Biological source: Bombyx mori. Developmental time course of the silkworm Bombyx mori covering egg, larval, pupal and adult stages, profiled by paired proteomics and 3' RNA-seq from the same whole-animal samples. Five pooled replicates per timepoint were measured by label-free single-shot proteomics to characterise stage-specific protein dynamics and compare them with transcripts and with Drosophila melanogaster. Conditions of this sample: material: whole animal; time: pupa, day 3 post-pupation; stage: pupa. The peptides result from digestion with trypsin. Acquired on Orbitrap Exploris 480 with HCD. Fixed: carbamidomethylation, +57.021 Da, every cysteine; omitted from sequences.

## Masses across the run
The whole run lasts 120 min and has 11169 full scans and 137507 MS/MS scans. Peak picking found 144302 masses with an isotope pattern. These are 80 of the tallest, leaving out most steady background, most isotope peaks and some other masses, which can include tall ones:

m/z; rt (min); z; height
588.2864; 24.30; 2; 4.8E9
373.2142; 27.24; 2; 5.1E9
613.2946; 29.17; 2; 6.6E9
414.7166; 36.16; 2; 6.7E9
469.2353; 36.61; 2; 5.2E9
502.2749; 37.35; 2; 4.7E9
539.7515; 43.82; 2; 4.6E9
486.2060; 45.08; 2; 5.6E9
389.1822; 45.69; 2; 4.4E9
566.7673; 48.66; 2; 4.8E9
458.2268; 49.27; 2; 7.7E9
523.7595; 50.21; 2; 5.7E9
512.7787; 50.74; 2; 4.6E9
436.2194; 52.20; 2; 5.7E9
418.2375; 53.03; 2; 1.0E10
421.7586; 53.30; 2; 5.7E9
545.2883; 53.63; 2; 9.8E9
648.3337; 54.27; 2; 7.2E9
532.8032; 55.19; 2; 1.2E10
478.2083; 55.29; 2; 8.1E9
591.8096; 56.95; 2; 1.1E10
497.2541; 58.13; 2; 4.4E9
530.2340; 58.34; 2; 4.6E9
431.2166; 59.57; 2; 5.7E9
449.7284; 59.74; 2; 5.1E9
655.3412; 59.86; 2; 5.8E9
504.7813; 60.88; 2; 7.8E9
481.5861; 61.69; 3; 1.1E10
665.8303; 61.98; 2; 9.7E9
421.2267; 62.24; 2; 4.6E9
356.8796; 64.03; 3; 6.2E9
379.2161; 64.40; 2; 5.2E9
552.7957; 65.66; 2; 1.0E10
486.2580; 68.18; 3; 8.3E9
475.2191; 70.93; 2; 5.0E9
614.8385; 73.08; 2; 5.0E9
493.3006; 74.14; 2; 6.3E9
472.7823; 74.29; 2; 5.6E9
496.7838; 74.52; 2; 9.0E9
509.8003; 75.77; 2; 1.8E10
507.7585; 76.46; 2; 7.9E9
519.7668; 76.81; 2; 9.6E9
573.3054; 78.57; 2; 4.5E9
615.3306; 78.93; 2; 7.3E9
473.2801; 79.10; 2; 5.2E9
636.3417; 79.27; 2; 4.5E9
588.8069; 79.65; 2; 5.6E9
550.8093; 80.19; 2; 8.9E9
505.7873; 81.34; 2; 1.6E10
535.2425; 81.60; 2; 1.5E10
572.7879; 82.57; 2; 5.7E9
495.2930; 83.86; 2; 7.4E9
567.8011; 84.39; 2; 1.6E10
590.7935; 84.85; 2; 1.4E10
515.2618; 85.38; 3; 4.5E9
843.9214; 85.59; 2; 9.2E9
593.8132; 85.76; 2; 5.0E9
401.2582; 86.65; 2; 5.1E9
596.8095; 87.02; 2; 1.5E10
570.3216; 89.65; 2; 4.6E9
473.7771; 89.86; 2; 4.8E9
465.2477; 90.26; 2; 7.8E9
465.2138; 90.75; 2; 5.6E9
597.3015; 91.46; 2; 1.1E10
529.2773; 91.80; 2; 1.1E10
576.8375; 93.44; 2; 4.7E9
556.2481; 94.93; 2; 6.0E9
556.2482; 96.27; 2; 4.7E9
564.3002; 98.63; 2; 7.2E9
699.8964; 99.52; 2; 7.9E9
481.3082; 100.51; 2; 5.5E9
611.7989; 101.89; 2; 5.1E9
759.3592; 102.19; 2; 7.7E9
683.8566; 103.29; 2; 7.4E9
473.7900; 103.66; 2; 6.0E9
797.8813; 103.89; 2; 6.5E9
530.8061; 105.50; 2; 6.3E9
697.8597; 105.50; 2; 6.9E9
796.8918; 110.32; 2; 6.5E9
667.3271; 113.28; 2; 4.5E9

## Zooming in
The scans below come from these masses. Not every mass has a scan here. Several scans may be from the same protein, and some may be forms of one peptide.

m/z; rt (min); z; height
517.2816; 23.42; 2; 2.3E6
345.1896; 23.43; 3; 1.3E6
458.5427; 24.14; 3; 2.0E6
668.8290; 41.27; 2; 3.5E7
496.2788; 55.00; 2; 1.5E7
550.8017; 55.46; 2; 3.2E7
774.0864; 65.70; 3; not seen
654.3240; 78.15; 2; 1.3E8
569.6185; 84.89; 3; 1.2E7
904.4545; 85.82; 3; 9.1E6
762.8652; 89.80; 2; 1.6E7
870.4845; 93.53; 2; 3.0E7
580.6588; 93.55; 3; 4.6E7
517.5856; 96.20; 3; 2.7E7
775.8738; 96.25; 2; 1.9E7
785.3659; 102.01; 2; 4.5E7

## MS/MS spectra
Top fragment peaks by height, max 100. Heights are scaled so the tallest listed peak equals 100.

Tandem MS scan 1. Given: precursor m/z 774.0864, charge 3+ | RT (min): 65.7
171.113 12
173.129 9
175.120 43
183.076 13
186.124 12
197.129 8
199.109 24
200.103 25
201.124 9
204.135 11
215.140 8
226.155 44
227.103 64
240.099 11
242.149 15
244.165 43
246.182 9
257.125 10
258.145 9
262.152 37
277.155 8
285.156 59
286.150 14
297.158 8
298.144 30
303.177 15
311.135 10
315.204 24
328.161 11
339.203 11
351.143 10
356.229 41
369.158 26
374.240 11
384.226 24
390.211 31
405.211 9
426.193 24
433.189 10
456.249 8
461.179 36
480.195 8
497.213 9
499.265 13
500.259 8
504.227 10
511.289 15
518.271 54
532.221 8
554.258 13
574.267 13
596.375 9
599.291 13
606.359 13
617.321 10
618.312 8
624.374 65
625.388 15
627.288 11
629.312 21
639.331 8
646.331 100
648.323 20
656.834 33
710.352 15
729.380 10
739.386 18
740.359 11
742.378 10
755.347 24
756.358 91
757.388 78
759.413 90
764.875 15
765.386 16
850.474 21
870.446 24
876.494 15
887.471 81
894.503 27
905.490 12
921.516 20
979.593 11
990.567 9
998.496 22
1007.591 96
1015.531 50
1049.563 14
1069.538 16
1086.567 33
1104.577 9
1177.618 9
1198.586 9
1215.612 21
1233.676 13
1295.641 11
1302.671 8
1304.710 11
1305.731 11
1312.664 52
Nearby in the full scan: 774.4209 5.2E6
Fragment ions:
- b2, 171.113
- y1, 175.120
- int. VP, 197.129
- int. PE-28, 199.109
- int. AQ, 200.103
- int. TL, 215.140
- int. PK, 226.155
- int. PE, 227.103
- int. QL, 242.149
- int. QQ, 257.125
- y2, 262.152
- b3, 285.156
- int. AQQ, 328.161
- a4, 356.229
- b4, 384.226
- y3, 390.211
- y8-18^2, 499.265
- y4-18, 500.259
- int. PKPST, 511.289
- y4, 518.271
- int. PEAQQ, 554.258
- int. PKPSTL, 624.374
- y5, 646.331
- y11-17^2, 648.323
- y11^2, 656.834
- y6, 759.413
- y7-17, 870.446
- b9-18, 876.494
- y7, 887.471
- b9, 894.503
- a10, 979.593
- b10-17, 990.567
- y8-17, 998.496
- b10, 1007.591
- y8, 1015.531
- y9-17, 1069.538
- y9, 1086.567
- y10-17, 1198.586
- y10, 1215.612
- y11-17, 1295.641
- y11, 1312.664
Best hit: LGNVPKPSTLPEAQQLQQQSR via the M+1 peak
Reliability: near certain
Runners-up: n/a

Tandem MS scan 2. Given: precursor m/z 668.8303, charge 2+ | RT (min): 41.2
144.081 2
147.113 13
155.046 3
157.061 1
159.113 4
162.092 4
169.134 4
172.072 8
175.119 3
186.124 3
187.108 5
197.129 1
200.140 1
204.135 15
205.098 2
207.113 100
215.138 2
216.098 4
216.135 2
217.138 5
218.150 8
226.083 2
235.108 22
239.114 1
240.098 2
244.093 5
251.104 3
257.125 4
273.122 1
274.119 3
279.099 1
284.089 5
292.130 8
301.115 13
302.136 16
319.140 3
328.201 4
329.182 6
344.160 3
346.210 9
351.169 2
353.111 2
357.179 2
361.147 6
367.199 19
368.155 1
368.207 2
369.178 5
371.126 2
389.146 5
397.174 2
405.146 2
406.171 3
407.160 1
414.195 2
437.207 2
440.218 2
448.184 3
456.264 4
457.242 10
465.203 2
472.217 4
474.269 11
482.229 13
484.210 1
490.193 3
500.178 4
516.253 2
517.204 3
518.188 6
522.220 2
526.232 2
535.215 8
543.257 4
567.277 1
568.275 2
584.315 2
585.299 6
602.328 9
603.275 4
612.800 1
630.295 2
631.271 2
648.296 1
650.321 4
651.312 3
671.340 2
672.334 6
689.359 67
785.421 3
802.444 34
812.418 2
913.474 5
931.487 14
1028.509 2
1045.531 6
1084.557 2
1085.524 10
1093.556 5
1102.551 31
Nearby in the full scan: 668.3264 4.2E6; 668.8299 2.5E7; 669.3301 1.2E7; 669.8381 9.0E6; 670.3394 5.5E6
Fragment ions:
- y1, 147.113
- int. GN, 172.072
- y2-18, 200.140
- int. FG, 205.098
- a2, 207.113
- int. SQ, 216.098
- y2, 218.150
- int. NE-18, 226.083
- b2, 235.108
- int. NE, 244.093
- int. QQ, 257.125
- b3-18, 274.119
- b3, 292.130
- int. GNE, 301.115
- int. FGN, 319.140
- y3-18, 328.201
- y3-17, 329.182
- int. SQQ, 344.160
- y3, 346.210
- int. NEI, 357.179
- b4-17, 389.146
- b4, 406.171
- int. FGNE, 448.184
- y4-17, 457.242
- int. SQQQ, 472.217
- y4, 474.269
- b5-18, 517.204
- b5-17, 518.188
- b5, 535.215
- y5-17, 585.299
- y5, 602.328
- b6-18, 630.295
- b6-17, 631.271
- b6, 648.296
- y6-17, 672.334
- y6, 689.359
- y7-17, 785.421
- y7, 802.444
- y8-18, 913.474
- y8, 931.487
- y9-17, 1028.509
- y9, 1045.531
- y10-17, 1085.524
- y10, 1102.551
Best hit: SFGNEISQQQAK
Reliability: near certain
Runners-up: n/a

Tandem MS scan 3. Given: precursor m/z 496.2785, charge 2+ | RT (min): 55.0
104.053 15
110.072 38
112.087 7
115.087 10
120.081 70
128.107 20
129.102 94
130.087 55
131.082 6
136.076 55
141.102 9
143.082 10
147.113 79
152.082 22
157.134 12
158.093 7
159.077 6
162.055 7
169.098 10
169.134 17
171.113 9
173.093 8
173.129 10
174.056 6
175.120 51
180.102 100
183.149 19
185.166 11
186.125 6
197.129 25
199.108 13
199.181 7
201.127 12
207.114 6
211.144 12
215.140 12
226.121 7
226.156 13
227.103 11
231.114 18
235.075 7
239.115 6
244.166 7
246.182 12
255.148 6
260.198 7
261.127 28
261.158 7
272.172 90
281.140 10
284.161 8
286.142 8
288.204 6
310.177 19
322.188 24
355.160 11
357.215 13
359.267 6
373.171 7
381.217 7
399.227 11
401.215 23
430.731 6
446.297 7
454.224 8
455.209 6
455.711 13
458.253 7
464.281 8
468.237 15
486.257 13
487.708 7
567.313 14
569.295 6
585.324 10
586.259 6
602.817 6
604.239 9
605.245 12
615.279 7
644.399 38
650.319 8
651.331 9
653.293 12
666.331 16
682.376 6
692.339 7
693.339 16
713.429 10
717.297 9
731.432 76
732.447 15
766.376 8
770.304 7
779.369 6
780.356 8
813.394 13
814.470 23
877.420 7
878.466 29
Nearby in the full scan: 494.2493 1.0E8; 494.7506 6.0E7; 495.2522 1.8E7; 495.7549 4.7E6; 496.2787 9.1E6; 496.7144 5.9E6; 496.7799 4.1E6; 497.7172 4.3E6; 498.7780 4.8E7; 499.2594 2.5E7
Fragment ions:
- imm(M), 104.053
- y1-18, 129.102
- y1-17, 130.087
- y1, 147.113
- b2-64, 197.129
- y4-17^2, 215.140
- y2, 246.182
- b2, 261.127
- b3-64, 284.161
- int. SPT, 286.142
- y7-18^2, 357.215
- y3, 359.267
- int. SPTS, 373.171
- b4-64, 381.217
- int. PTSL, 399.227
- y8-18^2, 430.731
- y4, 446.297
- prec-64^2, 464.281
- b6-64, 569.295
- b6-18, 615.279
- y6, 644.399
- b7-64, 682.376
- y7, 731.432
- y8-64, 814.470
- y8, 878.466
Best hit: IM(ox)SPTSLVK
Reliability: near certain
Runners-up: n/a

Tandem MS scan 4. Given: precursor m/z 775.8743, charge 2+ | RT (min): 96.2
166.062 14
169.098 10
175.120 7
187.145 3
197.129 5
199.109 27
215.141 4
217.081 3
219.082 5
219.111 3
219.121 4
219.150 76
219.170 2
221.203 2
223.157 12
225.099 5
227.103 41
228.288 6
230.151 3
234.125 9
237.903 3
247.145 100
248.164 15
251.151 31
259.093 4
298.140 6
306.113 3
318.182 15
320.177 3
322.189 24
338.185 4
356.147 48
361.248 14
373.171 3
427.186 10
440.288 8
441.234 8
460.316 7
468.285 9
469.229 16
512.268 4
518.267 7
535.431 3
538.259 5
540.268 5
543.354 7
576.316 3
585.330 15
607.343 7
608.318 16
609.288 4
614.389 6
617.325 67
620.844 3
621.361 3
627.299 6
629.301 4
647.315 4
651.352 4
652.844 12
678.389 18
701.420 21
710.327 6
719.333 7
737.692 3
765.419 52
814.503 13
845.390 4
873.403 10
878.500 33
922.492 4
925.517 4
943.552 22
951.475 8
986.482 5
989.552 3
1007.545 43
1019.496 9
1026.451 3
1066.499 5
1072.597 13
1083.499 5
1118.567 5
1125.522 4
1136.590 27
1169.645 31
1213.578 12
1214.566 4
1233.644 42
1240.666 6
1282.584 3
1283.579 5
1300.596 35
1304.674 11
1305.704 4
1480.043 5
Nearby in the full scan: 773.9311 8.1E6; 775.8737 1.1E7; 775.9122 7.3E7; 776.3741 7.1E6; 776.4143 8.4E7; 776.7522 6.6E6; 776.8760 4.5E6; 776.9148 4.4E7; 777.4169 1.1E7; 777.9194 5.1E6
Fragment ions:
- y1, 175.120
- a2, 223.157
- b2, 251.151
- b3-18, 320.177
- y2, 322.189
- b3, 338.185
- y4, 538.259
- y5, 651.352
- y11-18^2, 710.327
- y11^2, 719.333
- y7, 951.475
- y8, 1066.499
- y9, 1213.578
- y10-18, 1282.584
- y10-17, 1283.579
- y10, 1300.596
Best hit: LHSFDNWITDFR
Reliability: very likely
Runners-up: n/a
Another precursor seems to contribute: VFAPEEISAM(ox)VLTK, 2+, precursor 775.91. Ions: b2 247.145, y2 248.164, b3 318.182, y3 361.248, y4 460.316, y6 678.389, y7 765.419, y8 878.500, y9 1007.545, y10 1136.590, y11 1233.644, y12 1304.674

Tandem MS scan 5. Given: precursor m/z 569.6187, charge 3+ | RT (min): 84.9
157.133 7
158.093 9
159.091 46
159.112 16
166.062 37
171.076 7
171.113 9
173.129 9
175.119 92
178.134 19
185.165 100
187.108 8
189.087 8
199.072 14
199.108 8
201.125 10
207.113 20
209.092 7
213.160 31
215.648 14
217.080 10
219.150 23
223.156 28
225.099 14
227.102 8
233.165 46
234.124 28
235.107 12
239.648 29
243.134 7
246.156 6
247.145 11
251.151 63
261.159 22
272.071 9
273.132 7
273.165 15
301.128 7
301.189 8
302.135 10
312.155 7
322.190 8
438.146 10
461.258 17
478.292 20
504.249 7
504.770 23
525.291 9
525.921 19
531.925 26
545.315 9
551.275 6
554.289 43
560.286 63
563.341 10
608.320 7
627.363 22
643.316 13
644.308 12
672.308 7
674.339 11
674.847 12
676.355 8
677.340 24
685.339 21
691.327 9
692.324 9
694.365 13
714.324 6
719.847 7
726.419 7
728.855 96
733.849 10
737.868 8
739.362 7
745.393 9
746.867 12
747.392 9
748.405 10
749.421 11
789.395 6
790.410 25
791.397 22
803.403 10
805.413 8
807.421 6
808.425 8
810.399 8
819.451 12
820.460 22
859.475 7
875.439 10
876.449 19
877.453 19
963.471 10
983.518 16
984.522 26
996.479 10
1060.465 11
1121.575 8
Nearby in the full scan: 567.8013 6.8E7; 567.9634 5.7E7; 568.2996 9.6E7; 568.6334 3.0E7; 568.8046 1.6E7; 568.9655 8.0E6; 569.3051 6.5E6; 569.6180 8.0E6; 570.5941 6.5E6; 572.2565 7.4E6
Compared with scan 4, this peptide measures about 156.10 Da heavier. Shared peaks include scan 4's b2 and y1. Moved by the same mass: that scan's y2 to 478.292 (y3 here), y4 to 694.365 (y5 here).
Fragment ions:
- y1-17, 158.093
- imm(W), 159.091
- y1, 175.119
- a2, 223.156
- b4-18^2, 234.124
- y3^2, 239.648
- b2, 251.151
- y3, 478.292
- y12^3, 531.925
- y8^2, 554.289
- y5-18, 676.355
- y5-17, 677.340
- y10^2, 685.339
- y5, 694.365
- b6, 714.324
- y11-18^2, 719.847
- y11^2, 728.855
Best hit: LHSFDNWITDFRR
Reliability: near certain
Runners-up: n/a

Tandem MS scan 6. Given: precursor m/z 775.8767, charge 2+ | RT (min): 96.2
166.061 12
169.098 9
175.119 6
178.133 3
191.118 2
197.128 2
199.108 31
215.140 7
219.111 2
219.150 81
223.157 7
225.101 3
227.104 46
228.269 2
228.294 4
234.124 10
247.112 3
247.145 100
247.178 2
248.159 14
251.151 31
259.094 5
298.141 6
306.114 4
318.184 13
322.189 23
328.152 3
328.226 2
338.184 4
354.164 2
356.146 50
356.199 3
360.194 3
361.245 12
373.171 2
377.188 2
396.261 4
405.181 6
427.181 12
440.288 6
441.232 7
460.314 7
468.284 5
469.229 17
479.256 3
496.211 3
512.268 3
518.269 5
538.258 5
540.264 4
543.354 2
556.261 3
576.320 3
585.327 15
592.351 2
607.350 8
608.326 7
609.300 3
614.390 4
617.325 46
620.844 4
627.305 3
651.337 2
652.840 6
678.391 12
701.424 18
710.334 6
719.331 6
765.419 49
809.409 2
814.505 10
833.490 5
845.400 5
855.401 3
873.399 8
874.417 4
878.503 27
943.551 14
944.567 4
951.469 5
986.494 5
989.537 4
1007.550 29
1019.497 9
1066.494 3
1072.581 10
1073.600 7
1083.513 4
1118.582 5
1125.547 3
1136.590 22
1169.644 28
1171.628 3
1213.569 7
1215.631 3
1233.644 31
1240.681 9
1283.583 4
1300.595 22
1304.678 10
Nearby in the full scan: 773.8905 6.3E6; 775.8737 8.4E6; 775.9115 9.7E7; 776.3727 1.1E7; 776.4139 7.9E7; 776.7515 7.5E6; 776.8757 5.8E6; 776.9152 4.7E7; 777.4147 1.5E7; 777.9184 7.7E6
The same precursor as scan 4 and at about the same time. Shared peaks include that scan's y2, y4, y5, y7, y8, y9, y10 and y11^2.
Fragment ions:
- y1, 175.119
- a2, 223.157
- b2, 251.151
- y2, 322.189
- b3, 338.184
- y4, 538.258
- y5, 651.337
- y11-18^2, 710.334
- y11^2, 719.331
- y7, 951.469
- y8, 1066.494
- y9, 1213.569
- y10-17, 1283.583
- y10, 1300.595
Best hit: LHSFDNWITDFR
Reliability: very likely
Runners-up: n/a
Another precursor seems to contribute: VFAPEEISAM(ox)VLTK, 2+, precursor 775.91. Ions: b2 247.145, y2 248.159, b3 318.184, y3 361.245, y4 460.314, y5 607.350, y7 765.419, y8 878.503, y9 1007.550, y10 1136.590, y11 1233.644, y12 1304.678

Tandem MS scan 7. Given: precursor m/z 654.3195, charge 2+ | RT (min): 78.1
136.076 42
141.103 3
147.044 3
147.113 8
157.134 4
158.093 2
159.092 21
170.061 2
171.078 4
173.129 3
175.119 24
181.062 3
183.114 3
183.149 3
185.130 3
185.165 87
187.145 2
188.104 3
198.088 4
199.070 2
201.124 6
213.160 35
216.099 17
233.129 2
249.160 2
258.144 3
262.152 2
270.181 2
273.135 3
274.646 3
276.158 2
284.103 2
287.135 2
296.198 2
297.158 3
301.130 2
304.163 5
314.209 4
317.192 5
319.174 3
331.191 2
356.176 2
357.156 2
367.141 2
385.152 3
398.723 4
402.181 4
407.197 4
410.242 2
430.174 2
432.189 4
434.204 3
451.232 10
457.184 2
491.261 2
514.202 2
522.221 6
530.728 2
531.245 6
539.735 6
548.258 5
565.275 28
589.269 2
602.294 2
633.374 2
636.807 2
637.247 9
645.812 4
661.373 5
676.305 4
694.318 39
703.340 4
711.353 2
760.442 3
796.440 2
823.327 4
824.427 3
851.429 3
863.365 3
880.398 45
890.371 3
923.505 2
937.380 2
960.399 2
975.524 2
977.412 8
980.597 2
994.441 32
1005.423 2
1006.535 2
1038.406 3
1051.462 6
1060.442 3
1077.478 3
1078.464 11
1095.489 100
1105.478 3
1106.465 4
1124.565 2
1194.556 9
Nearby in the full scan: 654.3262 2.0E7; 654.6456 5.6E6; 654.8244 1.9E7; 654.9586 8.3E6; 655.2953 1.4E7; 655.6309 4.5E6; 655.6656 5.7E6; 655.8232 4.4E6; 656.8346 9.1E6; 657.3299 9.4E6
Fragment ions:
- y1-17, 158.093
- imm(W), 159.092
- int. VT-28, 173.129
- y1, 175.119
- int. VT-18, 183.114
- a2, 185.165
- int. TN-28, 188.104
- int. TN-18, 198.088
- int. VT, 201.124
- b2, 213.160
- int. TN, 216.099
- int. NW-28, 273.135
- y2-17, 287.135
- b3-18, 296.198
- int. NW, 301.130
- y2, 304.163
- b3, 314.209
- int. TNW, 402.181
- b4-18, 410.242
- int. NWE, 430.174
- y6-17^2, 432.189
- y3-17, 434.204
- y3, 451.232
- y8-17^2, 539.735
- y4, 565.275
- y9-17^2, 589.269
- prec-17^2, 645.812
- y5-18, 676.305
- y5, 694.318
- y6-17, 863.365
- y6, 880.398
- y7-17, 977.412
- y7, 994.441
- y8-18, 1077.478
- y8-17, 1078.464
- y8, 1095.489
- y9, 1194.556
Best hit: LVTNWENFER
Reliability: very likely
Runners-up: n/a
Another precursor seems to contribute: DFGHFYGSSYVTAPDGSR, 3+, precursor 654.96. Ions: y2 262.152, y3 319.174, b4 457.184, y6 602.294, y7 703.340

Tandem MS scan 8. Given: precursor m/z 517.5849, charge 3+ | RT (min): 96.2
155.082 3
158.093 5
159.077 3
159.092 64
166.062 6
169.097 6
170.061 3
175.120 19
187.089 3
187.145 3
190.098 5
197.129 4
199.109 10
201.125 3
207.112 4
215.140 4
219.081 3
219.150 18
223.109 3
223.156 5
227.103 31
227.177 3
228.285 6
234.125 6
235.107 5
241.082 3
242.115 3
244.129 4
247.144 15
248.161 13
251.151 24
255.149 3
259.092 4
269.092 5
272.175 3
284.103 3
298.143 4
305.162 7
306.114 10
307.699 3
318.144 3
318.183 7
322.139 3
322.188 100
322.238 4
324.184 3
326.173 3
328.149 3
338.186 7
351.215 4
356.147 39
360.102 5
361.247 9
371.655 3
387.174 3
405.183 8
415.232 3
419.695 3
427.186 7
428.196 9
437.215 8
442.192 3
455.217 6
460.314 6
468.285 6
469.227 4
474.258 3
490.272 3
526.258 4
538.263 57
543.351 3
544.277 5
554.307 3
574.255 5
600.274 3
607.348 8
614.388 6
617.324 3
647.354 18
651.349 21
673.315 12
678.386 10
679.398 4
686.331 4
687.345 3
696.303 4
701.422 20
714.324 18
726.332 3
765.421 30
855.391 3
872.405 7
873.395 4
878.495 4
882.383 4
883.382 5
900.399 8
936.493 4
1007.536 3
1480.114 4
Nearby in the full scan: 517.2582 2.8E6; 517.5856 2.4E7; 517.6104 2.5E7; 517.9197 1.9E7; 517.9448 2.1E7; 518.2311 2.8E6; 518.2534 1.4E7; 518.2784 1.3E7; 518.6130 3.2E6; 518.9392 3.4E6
The same neutral mass as scan 4, in a different charge state and at about the same time. Shared peaks include scan 4's b2, b3, y1, y2, y4 and y5.
Fragment ions:
- y1-17, 158.093
- imm(W), 159.092
- y1, 175.120
- int. IT-28, 187.145
- int. IT-18, 197.129
- int. SF-28, 207.112
- int. IT, 215.140
- a2, 223.156
- b4-18^2, 234.125
- int. SF, 235.107
- b2, 251.151
- y2-17, 305.162
- y2, 322.188
- y5^2, 326.173
- b3, 338.186
- y3, 437.215
- b7-17^2, 442.192
- y4, 538.263
- b5, 600.274
- y5, 651.349
- a6, 686.331
- b6-18, 696.303
- b6, 714.324
- a7, 872.405
- b7-18, 882.383
- b7-17, 883.382
- b7, 900.399
Best hit: LHSFDNWITDFR
Reliability: near certain
Runners-up: n/a
Another precursor seems to contribute: VFAPEEISAM(ox)VLTK, 3+, precursor 517.61. Ions: b2 247.144, y2 248.161, b3 318.183, y3 361.247, y4 460.314, b5 544.277, y5 607.348, y6 678.386, y7 765.421

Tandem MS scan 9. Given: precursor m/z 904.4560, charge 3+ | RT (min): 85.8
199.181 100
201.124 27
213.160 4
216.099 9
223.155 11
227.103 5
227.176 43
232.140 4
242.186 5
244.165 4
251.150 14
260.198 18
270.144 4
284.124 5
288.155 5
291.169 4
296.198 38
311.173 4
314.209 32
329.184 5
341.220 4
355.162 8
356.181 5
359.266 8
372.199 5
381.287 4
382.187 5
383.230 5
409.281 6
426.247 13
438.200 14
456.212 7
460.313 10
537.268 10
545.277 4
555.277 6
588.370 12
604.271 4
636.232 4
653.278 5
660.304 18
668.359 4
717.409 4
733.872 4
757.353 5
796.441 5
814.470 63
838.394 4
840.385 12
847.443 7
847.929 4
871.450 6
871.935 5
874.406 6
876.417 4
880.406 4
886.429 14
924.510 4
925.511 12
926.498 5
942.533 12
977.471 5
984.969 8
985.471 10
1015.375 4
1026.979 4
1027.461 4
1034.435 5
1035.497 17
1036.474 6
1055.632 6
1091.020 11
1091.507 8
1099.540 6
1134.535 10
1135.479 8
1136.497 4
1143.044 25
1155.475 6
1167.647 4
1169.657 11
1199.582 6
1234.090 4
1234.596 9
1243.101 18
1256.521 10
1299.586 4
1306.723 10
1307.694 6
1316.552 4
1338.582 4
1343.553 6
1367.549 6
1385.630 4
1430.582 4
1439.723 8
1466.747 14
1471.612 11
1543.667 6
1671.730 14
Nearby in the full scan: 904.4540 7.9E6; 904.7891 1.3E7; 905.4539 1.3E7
Fragment ions:
- a2, 199.181
- int. IS, 201.124
- int. VL, 213.160
- int. SQ, 216.099
- int. PE, 227.103
- b2, 227.176
- y2-18, 242.186
- y2, 260.198
- int. SLS-18, 270.144
- int. PEG, 284.124
- int. SLS, 288.155
- b3-18, 296.198
- int. LSQ-18, 311.173
- b3, 314.209
- int. LSQ, 329.184
- int. QPE, 355.162
- y3, 359.266
- b4-18, 409.281
- int. PEGAT, 456.212
- y4, 460.313
- int. PEGATV, 555.277
- y6, 588.370
- y7, 717.409
- y13^2, 733.872
- y8, 814.470
- y15^2, 847.443
- b15-18^2, 876.417
- b8-17, 886.429
- y9-18, 924.510
- y9-17, 925.511
- y9, 942.533
- y17^2, 984.969
- y17^2+i, 985.471
- y18-17^2, 1026.979
- y18^2, 1035.497
- b19^2, 1091.020
- y20-17^2, 1134.535
- y20^2, 1143.044
- y11, 1169.657
- y21^2, 1199.582
- y22-18^2, 1234.090
- y22-17^2, 1234.596
- y22^2, 1243.101
- y12, 1306.723
- y13, 1466.747
Best hit: IISLSQTCDNICHNIQPEGATVLK
Reliability: near certain
Runners-up: n/a

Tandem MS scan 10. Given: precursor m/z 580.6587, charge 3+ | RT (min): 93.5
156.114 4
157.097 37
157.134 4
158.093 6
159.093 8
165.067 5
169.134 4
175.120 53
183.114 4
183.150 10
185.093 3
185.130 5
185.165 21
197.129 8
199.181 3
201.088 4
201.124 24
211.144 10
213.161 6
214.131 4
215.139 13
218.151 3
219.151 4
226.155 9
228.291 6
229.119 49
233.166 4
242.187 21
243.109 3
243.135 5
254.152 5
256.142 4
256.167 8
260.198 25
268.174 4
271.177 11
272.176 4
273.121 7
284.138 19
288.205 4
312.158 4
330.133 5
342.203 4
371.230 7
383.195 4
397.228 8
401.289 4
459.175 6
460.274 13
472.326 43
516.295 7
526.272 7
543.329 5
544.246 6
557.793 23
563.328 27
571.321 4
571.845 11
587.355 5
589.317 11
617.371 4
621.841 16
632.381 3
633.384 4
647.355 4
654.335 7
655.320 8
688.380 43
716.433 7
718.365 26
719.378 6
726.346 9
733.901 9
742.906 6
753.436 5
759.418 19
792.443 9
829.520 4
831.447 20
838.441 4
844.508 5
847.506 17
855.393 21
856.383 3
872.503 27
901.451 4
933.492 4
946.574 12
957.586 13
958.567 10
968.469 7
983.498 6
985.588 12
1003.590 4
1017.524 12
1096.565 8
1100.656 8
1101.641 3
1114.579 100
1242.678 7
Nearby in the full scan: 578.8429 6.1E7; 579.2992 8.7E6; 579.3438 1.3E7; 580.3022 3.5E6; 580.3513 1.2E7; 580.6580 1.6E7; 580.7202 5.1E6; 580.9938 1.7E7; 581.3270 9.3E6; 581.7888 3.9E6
Fragment ions:
- b2, 157.097
- imm(W), 159.093
- y2-18, 242.187
- b3, 256.167
- y2, 260.198
- int. EEA, 330.133
- int. VEI, 342.203
- y3-18, 371.230
- int. EEAE, 459.175
- y4, 460.274
- y9^2, 557.793
- y5, 589.317
- y10^2, 621.841
- y6, 718.365
- int. PWIEEA, 726.346
- y12-18^2, 733.901
- y12^2, 742.906
- y13^2, 792.443
- y7, 831.447
- y8, 1017.524
- y9-18, 1096.565
- y9, 1114.579
- y10, 1242.678
Best hit: GVVEIKPWIEEAEIK
Reliability: near certain
Runners-up: n/a

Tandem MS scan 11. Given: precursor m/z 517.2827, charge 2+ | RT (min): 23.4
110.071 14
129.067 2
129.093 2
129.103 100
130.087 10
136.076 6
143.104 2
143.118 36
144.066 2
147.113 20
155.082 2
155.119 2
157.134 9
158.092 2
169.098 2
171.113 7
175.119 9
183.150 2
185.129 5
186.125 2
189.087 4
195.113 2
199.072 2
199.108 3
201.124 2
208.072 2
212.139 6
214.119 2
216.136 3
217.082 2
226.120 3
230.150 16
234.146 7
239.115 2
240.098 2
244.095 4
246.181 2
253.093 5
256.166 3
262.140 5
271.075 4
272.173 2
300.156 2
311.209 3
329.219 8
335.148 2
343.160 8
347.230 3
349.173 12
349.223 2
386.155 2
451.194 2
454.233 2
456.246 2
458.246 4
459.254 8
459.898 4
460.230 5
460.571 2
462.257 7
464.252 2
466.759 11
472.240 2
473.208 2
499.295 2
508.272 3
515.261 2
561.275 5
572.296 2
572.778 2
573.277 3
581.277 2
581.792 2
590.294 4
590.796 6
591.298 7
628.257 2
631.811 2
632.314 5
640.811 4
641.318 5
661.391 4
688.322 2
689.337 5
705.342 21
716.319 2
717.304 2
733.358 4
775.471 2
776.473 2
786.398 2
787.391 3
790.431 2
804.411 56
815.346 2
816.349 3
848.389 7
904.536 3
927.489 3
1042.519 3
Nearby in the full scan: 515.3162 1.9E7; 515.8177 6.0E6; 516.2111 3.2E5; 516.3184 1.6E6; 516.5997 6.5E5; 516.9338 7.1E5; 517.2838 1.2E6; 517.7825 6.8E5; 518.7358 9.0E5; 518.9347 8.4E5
Fragment ions:
- y1-18, 129.103
- y1-17, 130.087
- y1, 147.113
- b2-18, 212.139
- b2, 230.150
- y2, 262.140
- b3-18, 311.209
- b3, 329.219
- int. VNE, 343.160
- y3, 349.173
- int. VNEL, 456.246
- y8-17^2, 458.246
- y4, 462.257
- y8^2, 466.759
- prec-18^2, 508.272
- y5, 591.298
- y6-17, 688.322
- y6, 705.342
- y7-18, 786.398
- y7-17, 787.391
- y7, 804.411
Best hit: TKVNELSDK
Reliability: near certain
Runners-up: n/a
Another precursor seems to contribute: GLPTHDHEGKELSK, 3+, precursor 516.60. Ions: b2 171.113, y2 234.146, y3 347.230, y6 661.391, y7 790.431, y8 927.489, y9 1042.519

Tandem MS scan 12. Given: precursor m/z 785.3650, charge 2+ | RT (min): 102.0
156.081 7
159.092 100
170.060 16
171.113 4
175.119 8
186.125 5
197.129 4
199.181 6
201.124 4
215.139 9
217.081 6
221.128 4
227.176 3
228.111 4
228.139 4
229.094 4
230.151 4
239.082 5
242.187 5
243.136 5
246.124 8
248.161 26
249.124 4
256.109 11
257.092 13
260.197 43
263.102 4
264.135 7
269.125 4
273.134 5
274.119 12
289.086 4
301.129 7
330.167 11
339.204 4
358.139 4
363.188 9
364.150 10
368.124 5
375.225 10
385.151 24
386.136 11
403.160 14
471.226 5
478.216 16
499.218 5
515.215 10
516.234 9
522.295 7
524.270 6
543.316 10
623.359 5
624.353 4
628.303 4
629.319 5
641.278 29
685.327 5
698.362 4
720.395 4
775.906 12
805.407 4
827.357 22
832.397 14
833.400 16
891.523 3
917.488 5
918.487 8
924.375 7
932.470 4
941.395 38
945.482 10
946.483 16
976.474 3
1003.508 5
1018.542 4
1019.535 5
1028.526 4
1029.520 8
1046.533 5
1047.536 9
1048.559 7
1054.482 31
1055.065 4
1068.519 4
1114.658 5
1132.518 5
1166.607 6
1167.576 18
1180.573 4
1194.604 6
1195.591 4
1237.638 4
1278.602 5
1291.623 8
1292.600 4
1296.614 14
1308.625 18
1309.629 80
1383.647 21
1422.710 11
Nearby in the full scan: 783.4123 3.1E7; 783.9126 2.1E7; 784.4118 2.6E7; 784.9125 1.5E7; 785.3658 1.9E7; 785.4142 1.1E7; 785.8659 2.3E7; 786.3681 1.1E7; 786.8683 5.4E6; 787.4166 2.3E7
Fragment ions:
- imm(W), 159.092
- y2-18, 230.151
- a2, 246.124
- y2, 248.161
- b2-18, 256.109
- b2, 274.119
- int. SEL, 330.167
- y3, 363.188
- b3-18, 385.151
- b3, 403.160
- y4, 478.216
- y5, 641.278
- y6, 827.357
- y7-17, 924.375
- y7, 941.395
- y8, 1054.482
- y9, 1167.576
- y10-18, 1278.602
- y10, 1296.614
- y11, 1383.647
Best hit: WSELLNWYDDTK
Reliability: near certain
Runners-up: n/a
Another precursor seems to contribute: ERNDLGFLTFDLK, 2+, precursor 784.41. Ions: y2 260.197, y3 375.225, y4 522.295, b5 628.303, b6 685.327, b7 832.397, b8 945.482, b9 1046.533, b11 1308.625

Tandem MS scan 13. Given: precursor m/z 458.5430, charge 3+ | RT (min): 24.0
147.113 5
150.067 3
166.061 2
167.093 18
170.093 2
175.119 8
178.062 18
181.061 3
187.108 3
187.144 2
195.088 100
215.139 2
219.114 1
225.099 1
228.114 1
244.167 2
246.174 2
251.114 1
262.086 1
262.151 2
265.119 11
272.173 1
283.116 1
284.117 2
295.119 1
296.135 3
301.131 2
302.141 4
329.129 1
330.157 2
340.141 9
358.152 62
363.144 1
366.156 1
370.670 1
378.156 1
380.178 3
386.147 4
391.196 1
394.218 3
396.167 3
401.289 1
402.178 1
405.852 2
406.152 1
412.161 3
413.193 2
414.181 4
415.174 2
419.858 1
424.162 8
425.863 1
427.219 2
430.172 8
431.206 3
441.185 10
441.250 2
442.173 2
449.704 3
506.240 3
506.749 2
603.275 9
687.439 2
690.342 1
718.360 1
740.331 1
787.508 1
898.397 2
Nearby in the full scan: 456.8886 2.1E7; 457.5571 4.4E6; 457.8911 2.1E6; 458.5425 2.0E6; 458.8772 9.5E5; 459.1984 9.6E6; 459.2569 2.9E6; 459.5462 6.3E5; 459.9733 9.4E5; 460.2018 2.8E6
Fragment ions:
- y1, 175.119
- b2, 262.086
- y2, 262.151
- y5^2, 302.141
- y6^2, 370.670
- y3, 391.196
- y7^2, 414.181
- y8-17^2, 441.185
- y8^2, 449.704
- y9^2, 506.240
- y5, 603.275
- y6, 740.331
- y8, 898.397
Best hit: NM(ox)TLASHPDESR
Reliability: very likely
Runners-up: n/a

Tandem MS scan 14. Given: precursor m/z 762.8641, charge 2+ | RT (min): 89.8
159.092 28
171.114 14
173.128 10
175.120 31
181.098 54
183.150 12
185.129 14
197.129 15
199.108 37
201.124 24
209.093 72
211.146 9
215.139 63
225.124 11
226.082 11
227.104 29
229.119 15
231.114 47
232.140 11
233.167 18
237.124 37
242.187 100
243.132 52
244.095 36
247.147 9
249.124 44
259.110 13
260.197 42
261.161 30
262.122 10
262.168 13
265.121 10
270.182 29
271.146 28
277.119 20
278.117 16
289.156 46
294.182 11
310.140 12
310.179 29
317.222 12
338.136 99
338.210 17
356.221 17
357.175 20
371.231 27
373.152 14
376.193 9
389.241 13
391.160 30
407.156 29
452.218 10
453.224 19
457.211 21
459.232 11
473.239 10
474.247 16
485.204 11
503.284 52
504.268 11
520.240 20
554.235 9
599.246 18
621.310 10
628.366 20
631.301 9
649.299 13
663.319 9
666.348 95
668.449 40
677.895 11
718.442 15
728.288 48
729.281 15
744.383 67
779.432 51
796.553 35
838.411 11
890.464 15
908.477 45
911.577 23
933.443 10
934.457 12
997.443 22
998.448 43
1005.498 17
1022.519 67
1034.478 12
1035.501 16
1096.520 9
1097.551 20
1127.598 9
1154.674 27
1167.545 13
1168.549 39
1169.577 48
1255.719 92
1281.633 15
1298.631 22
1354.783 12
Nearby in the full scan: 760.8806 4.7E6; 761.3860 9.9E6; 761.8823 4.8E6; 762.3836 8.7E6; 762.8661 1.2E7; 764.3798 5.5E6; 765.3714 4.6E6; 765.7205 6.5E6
Fragment ions:
- a2, 199.108
- b2-18, 209.093
- b2, 227.104
- y2-18, 242.187
- y2, 260.197
- b3-18, 338.136
- int. NEI, 357.175
- y3-18, 371.231
- int. EFN-18, 373.152
- y3, 389.241
- int. EFN, 391.160
- int. YNE, 407.156
- b4-18, 485.204
- y4, 503.284
- int. NEIY, 520.240
- b5-18, 599.246
- y5, 666.348
- b6-18, 728.288
- b6-17, 729.281
- y6, 779.432
- y7-18, 890.464
- y7, 908.477
- y8-17, 1005.498
- y8, 1022.519
- y10, 1298.631
Best hit: EPEFNEIYNEIK
Reliability: near certain
Runners-up: n/a
Another precursor seems to contribute: ELIAVCNDNSLFK, 2+, precursor 761.88. Ions: y2 294.182, b3 356.221, y8 997.443, y9 1096.520, y10 1167.545

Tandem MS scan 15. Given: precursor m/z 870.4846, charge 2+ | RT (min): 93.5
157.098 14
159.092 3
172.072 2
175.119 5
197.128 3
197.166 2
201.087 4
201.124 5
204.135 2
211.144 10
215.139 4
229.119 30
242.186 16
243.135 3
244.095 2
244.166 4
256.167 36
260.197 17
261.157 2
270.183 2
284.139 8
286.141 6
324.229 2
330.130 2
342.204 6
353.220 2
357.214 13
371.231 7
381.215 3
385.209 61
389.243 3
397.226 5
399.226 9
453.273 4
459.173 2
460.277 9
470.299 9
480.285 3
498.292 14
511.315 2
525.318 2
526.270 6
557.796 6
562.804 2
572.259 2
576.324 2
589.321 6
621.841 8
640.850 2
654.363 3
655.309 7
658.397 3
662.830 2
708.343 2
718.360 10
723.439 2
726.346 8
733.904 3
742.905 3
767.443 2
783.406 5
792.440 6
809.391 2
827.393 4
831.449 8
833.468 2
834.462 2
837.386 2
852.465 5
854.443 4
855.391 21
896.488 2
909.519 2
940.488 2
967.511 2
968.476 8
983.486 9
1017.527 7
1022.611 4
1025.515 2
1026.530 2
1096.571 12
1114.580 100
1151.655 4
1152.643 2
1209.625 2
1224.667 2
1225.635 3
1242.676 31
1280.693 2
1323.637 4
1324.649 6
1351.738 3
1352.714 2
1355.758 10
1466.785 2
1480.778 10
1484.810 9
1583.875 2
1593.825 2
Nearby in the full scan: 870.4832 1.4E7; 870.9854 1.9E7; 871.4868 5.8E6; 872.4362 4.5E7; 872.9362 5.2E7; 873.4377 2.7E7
Same neutral mass as scan 10, at another charge and at about the same time. Recurring here: scan 10's y7, y8, y9, y9^2, y10, y10^2, y12^2 and y13^2.
Fragment ions:
- b2, 157.098
- imm(W), 159.092
- int. EA, 201.087
- int. VE-28, 201.124
- int. EI-28, 215.139
- int. VE, 229.119
- y2-18, 242.186
- int. EI, 243.135
- b3, 256.167
- y2, 260.197
- int. PW, 284.139
- int. EEA, 330.130
- int. VEI, 342.204
- b7-18^2, 353.220
- a4, 357.214
- y3-18, 371.231
- b4, 385.209
- y3, 389.243
- int. PWI, 397.226
- int. EEAE, 459.173
- y4, 460.277
- a5, 470.299
- b5-18, 480.285
- b5, 498.292
- int. IKPW, 525.318
- int. PWIE, 526.270
- y9^2, 557.796
- b10^2, 576.324
- y5, 589.321
- y10^2, 621.841
- b11^2, 640.850
- int. PWIEE, 655.309
- y6, 718.360
- b7, 723.439
- int. PWIEEA, 726.346
- y12-18^2, 733.904
- y12^2, 742.905
- y13^2, 792.440
- y7, 831.449
- y14-17^2, 833.468
- b8, 909.519
- y8, 1017.527
- b9, 1022.611
- y9-18, 1096.571
- y9, 1114.580
- b10, 1151.655
- y10-18, 1224.667
- y10-17, 1225.635
- y10, 1242.676
- b11, 1280.693
- b12, 1351.738
- y11, 1355.758
- y12-18, 1466.785
- b13, 1480.778
- y12, 1484.810
- y13, 1583.875
Best hit: GVVEIKPWIEEAEIK
Reliability: near certain
Runners-up: n/a

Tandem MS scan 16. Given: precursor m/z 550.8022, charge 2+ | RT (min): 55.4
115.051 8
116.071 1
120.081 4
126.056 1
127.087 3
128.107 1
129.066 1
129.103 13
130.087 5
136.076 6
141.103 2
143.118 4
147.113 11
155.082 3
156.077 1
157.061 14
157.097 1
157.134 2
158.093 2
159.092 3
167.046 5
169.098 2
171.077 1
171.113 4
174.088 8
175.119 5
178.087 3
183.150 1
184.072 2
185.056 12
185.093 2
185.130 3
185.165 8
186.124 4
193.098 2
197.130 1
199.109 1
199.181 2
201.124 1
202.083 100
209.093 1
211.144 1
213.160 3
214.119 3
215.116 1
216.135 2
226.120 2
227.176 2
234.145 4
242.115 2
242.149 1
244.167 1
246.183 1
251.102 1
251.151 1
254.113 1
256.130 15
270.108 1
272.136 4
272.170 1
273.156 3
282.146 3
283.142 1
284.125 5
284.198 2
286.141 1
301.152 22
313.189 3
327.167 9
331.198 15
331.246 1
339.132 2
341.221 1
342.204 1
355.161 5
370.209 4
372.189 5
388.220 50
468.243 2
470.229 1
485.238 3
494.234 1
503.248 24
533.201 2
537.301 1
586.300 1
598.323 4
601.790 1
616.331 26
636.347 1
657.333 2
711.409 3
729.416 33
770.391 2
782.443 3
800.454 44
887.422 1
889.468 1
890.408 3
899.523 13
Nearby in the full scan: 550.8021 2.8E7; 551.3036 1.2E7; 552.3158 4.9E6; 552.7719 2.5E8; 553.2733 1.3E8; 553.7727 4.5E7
Fragment ions:
- int. GP-28, 127.087
- y1-18, 129.103
- y1-17, 130.087
- int. VA-28, 143.118
- y1, 147.113
- int. GP, 155.082
- int. PS-28, 157.097
- int. AL-28, 157.134
- int. VA, 171.113
- a2, 174.088
- b2-18, 184.072
- b2-17, 185.056
- int. PS, 185.093
- int. AL, 185.130
- int. NV-28, 186.124
- int. LL-28, 199.181
- b2, 202.083
- int. NV, 214.119
- y2-18, 216.135
- int. LL, 227.176
- y2, 234.145
- int. GPS, 242.115
- int. DGP, 270.108
- a3, 273.156
- b3-18, 283.142
- b3-17, 284.125
- int. VAL, 284.198
- int. LDG, 286.141
- b3, 301.152
- y3-18, 313.189
- y3, 331.198
- int. LLD, 342.204
- b4-17, 355.161
- y4-18, 370.209
- b4, 372.189
- y4, 388.220
- b5-17, 468.243
- y5-18, 485.238
- y5, 503.248
- y6-18, 598.323
- y6, 616.331
- y7-18, 711.409
- y7, 729.416
- y8-18, 782.443
- y8, 800.454
- y9, 899.523
Best hit: SNVALLDGPSK
Reliability: near certain
Runners-up: n/a

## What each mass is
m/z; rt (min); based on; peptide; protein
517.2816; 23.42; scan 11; TKVNELSDK; Nesprin-1 (A0A8R2LZD3)
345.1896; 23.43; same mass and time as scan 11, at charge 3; TKVNELSDK; Nesprin-1 (A0A8R2LZD3)
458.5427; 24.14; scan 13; NM(ox)TLASHPDESR; Nesprin-1 (A0A8R2LZD3)
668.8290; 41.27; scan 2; SFGNEISQQQAK; Nesprin-1 (A0A8R2LZD3)
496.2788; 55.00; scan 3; IM(ox)SPTSLVK; Nesprin-1 (A0A8R2LZD3)
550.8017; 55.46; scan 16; SNVALLDGPSK; Nesprin-1 (A0A8R2LZD3)
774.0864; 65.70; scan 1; LGNVPKPSTLPEAQQLQQQSR via the M+1 peak; Nesprin-1 (A0A8R2LZD3)
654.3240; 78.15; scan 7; LVTNWENFER; Nesprin-1 (A0A8R2LZD3)
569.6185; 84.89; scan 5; LHSFDNWITDFRR; Nesprin-1 (A0A8R2LZD3)
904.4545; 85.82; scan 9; IISLSQTCDNICHNIQPEGATVLK; Nesprin-1 (A0A8R2LZD3)
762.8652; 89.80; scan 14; EPEFNEIYNEIK; Nesprin-1 (A0A8R2LZD3)
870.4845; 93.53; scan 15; GVVEIKPWIEEAEIK; Nesprin-1 (A0A8R2LZD3)
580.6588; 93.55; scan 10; GVVEIKPWIEEAEIK; Nesprin-1 (A0A8R2LZD3)
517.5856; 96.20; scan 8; LHSFDNWITDFR; Nesprin-1 (A0A8R2LZD3)
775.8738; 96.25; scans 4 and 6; LHSFDNWITDFR; Nesprin-1 (A0A8R2LZD3)
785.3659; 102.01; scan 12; WSELLNWYDDTK; Nesprin-1 (A0A8R2LZD3)

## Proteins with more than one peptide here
- Scans 1, 2, 3, 4, 5, 6, 7, 8, 9, 10, 11, 12, 13, 14, 15 and 16: 13 peptides of Nesprin-1 (A0A8R2LZD3). These scans cover residues 1695-1730, 1787-1796, 1836-1871, 1890-1898, 1909-1921, 1952-1975, 2005-2016, 2055-2065 and 2076-2084 of its 16957 residues.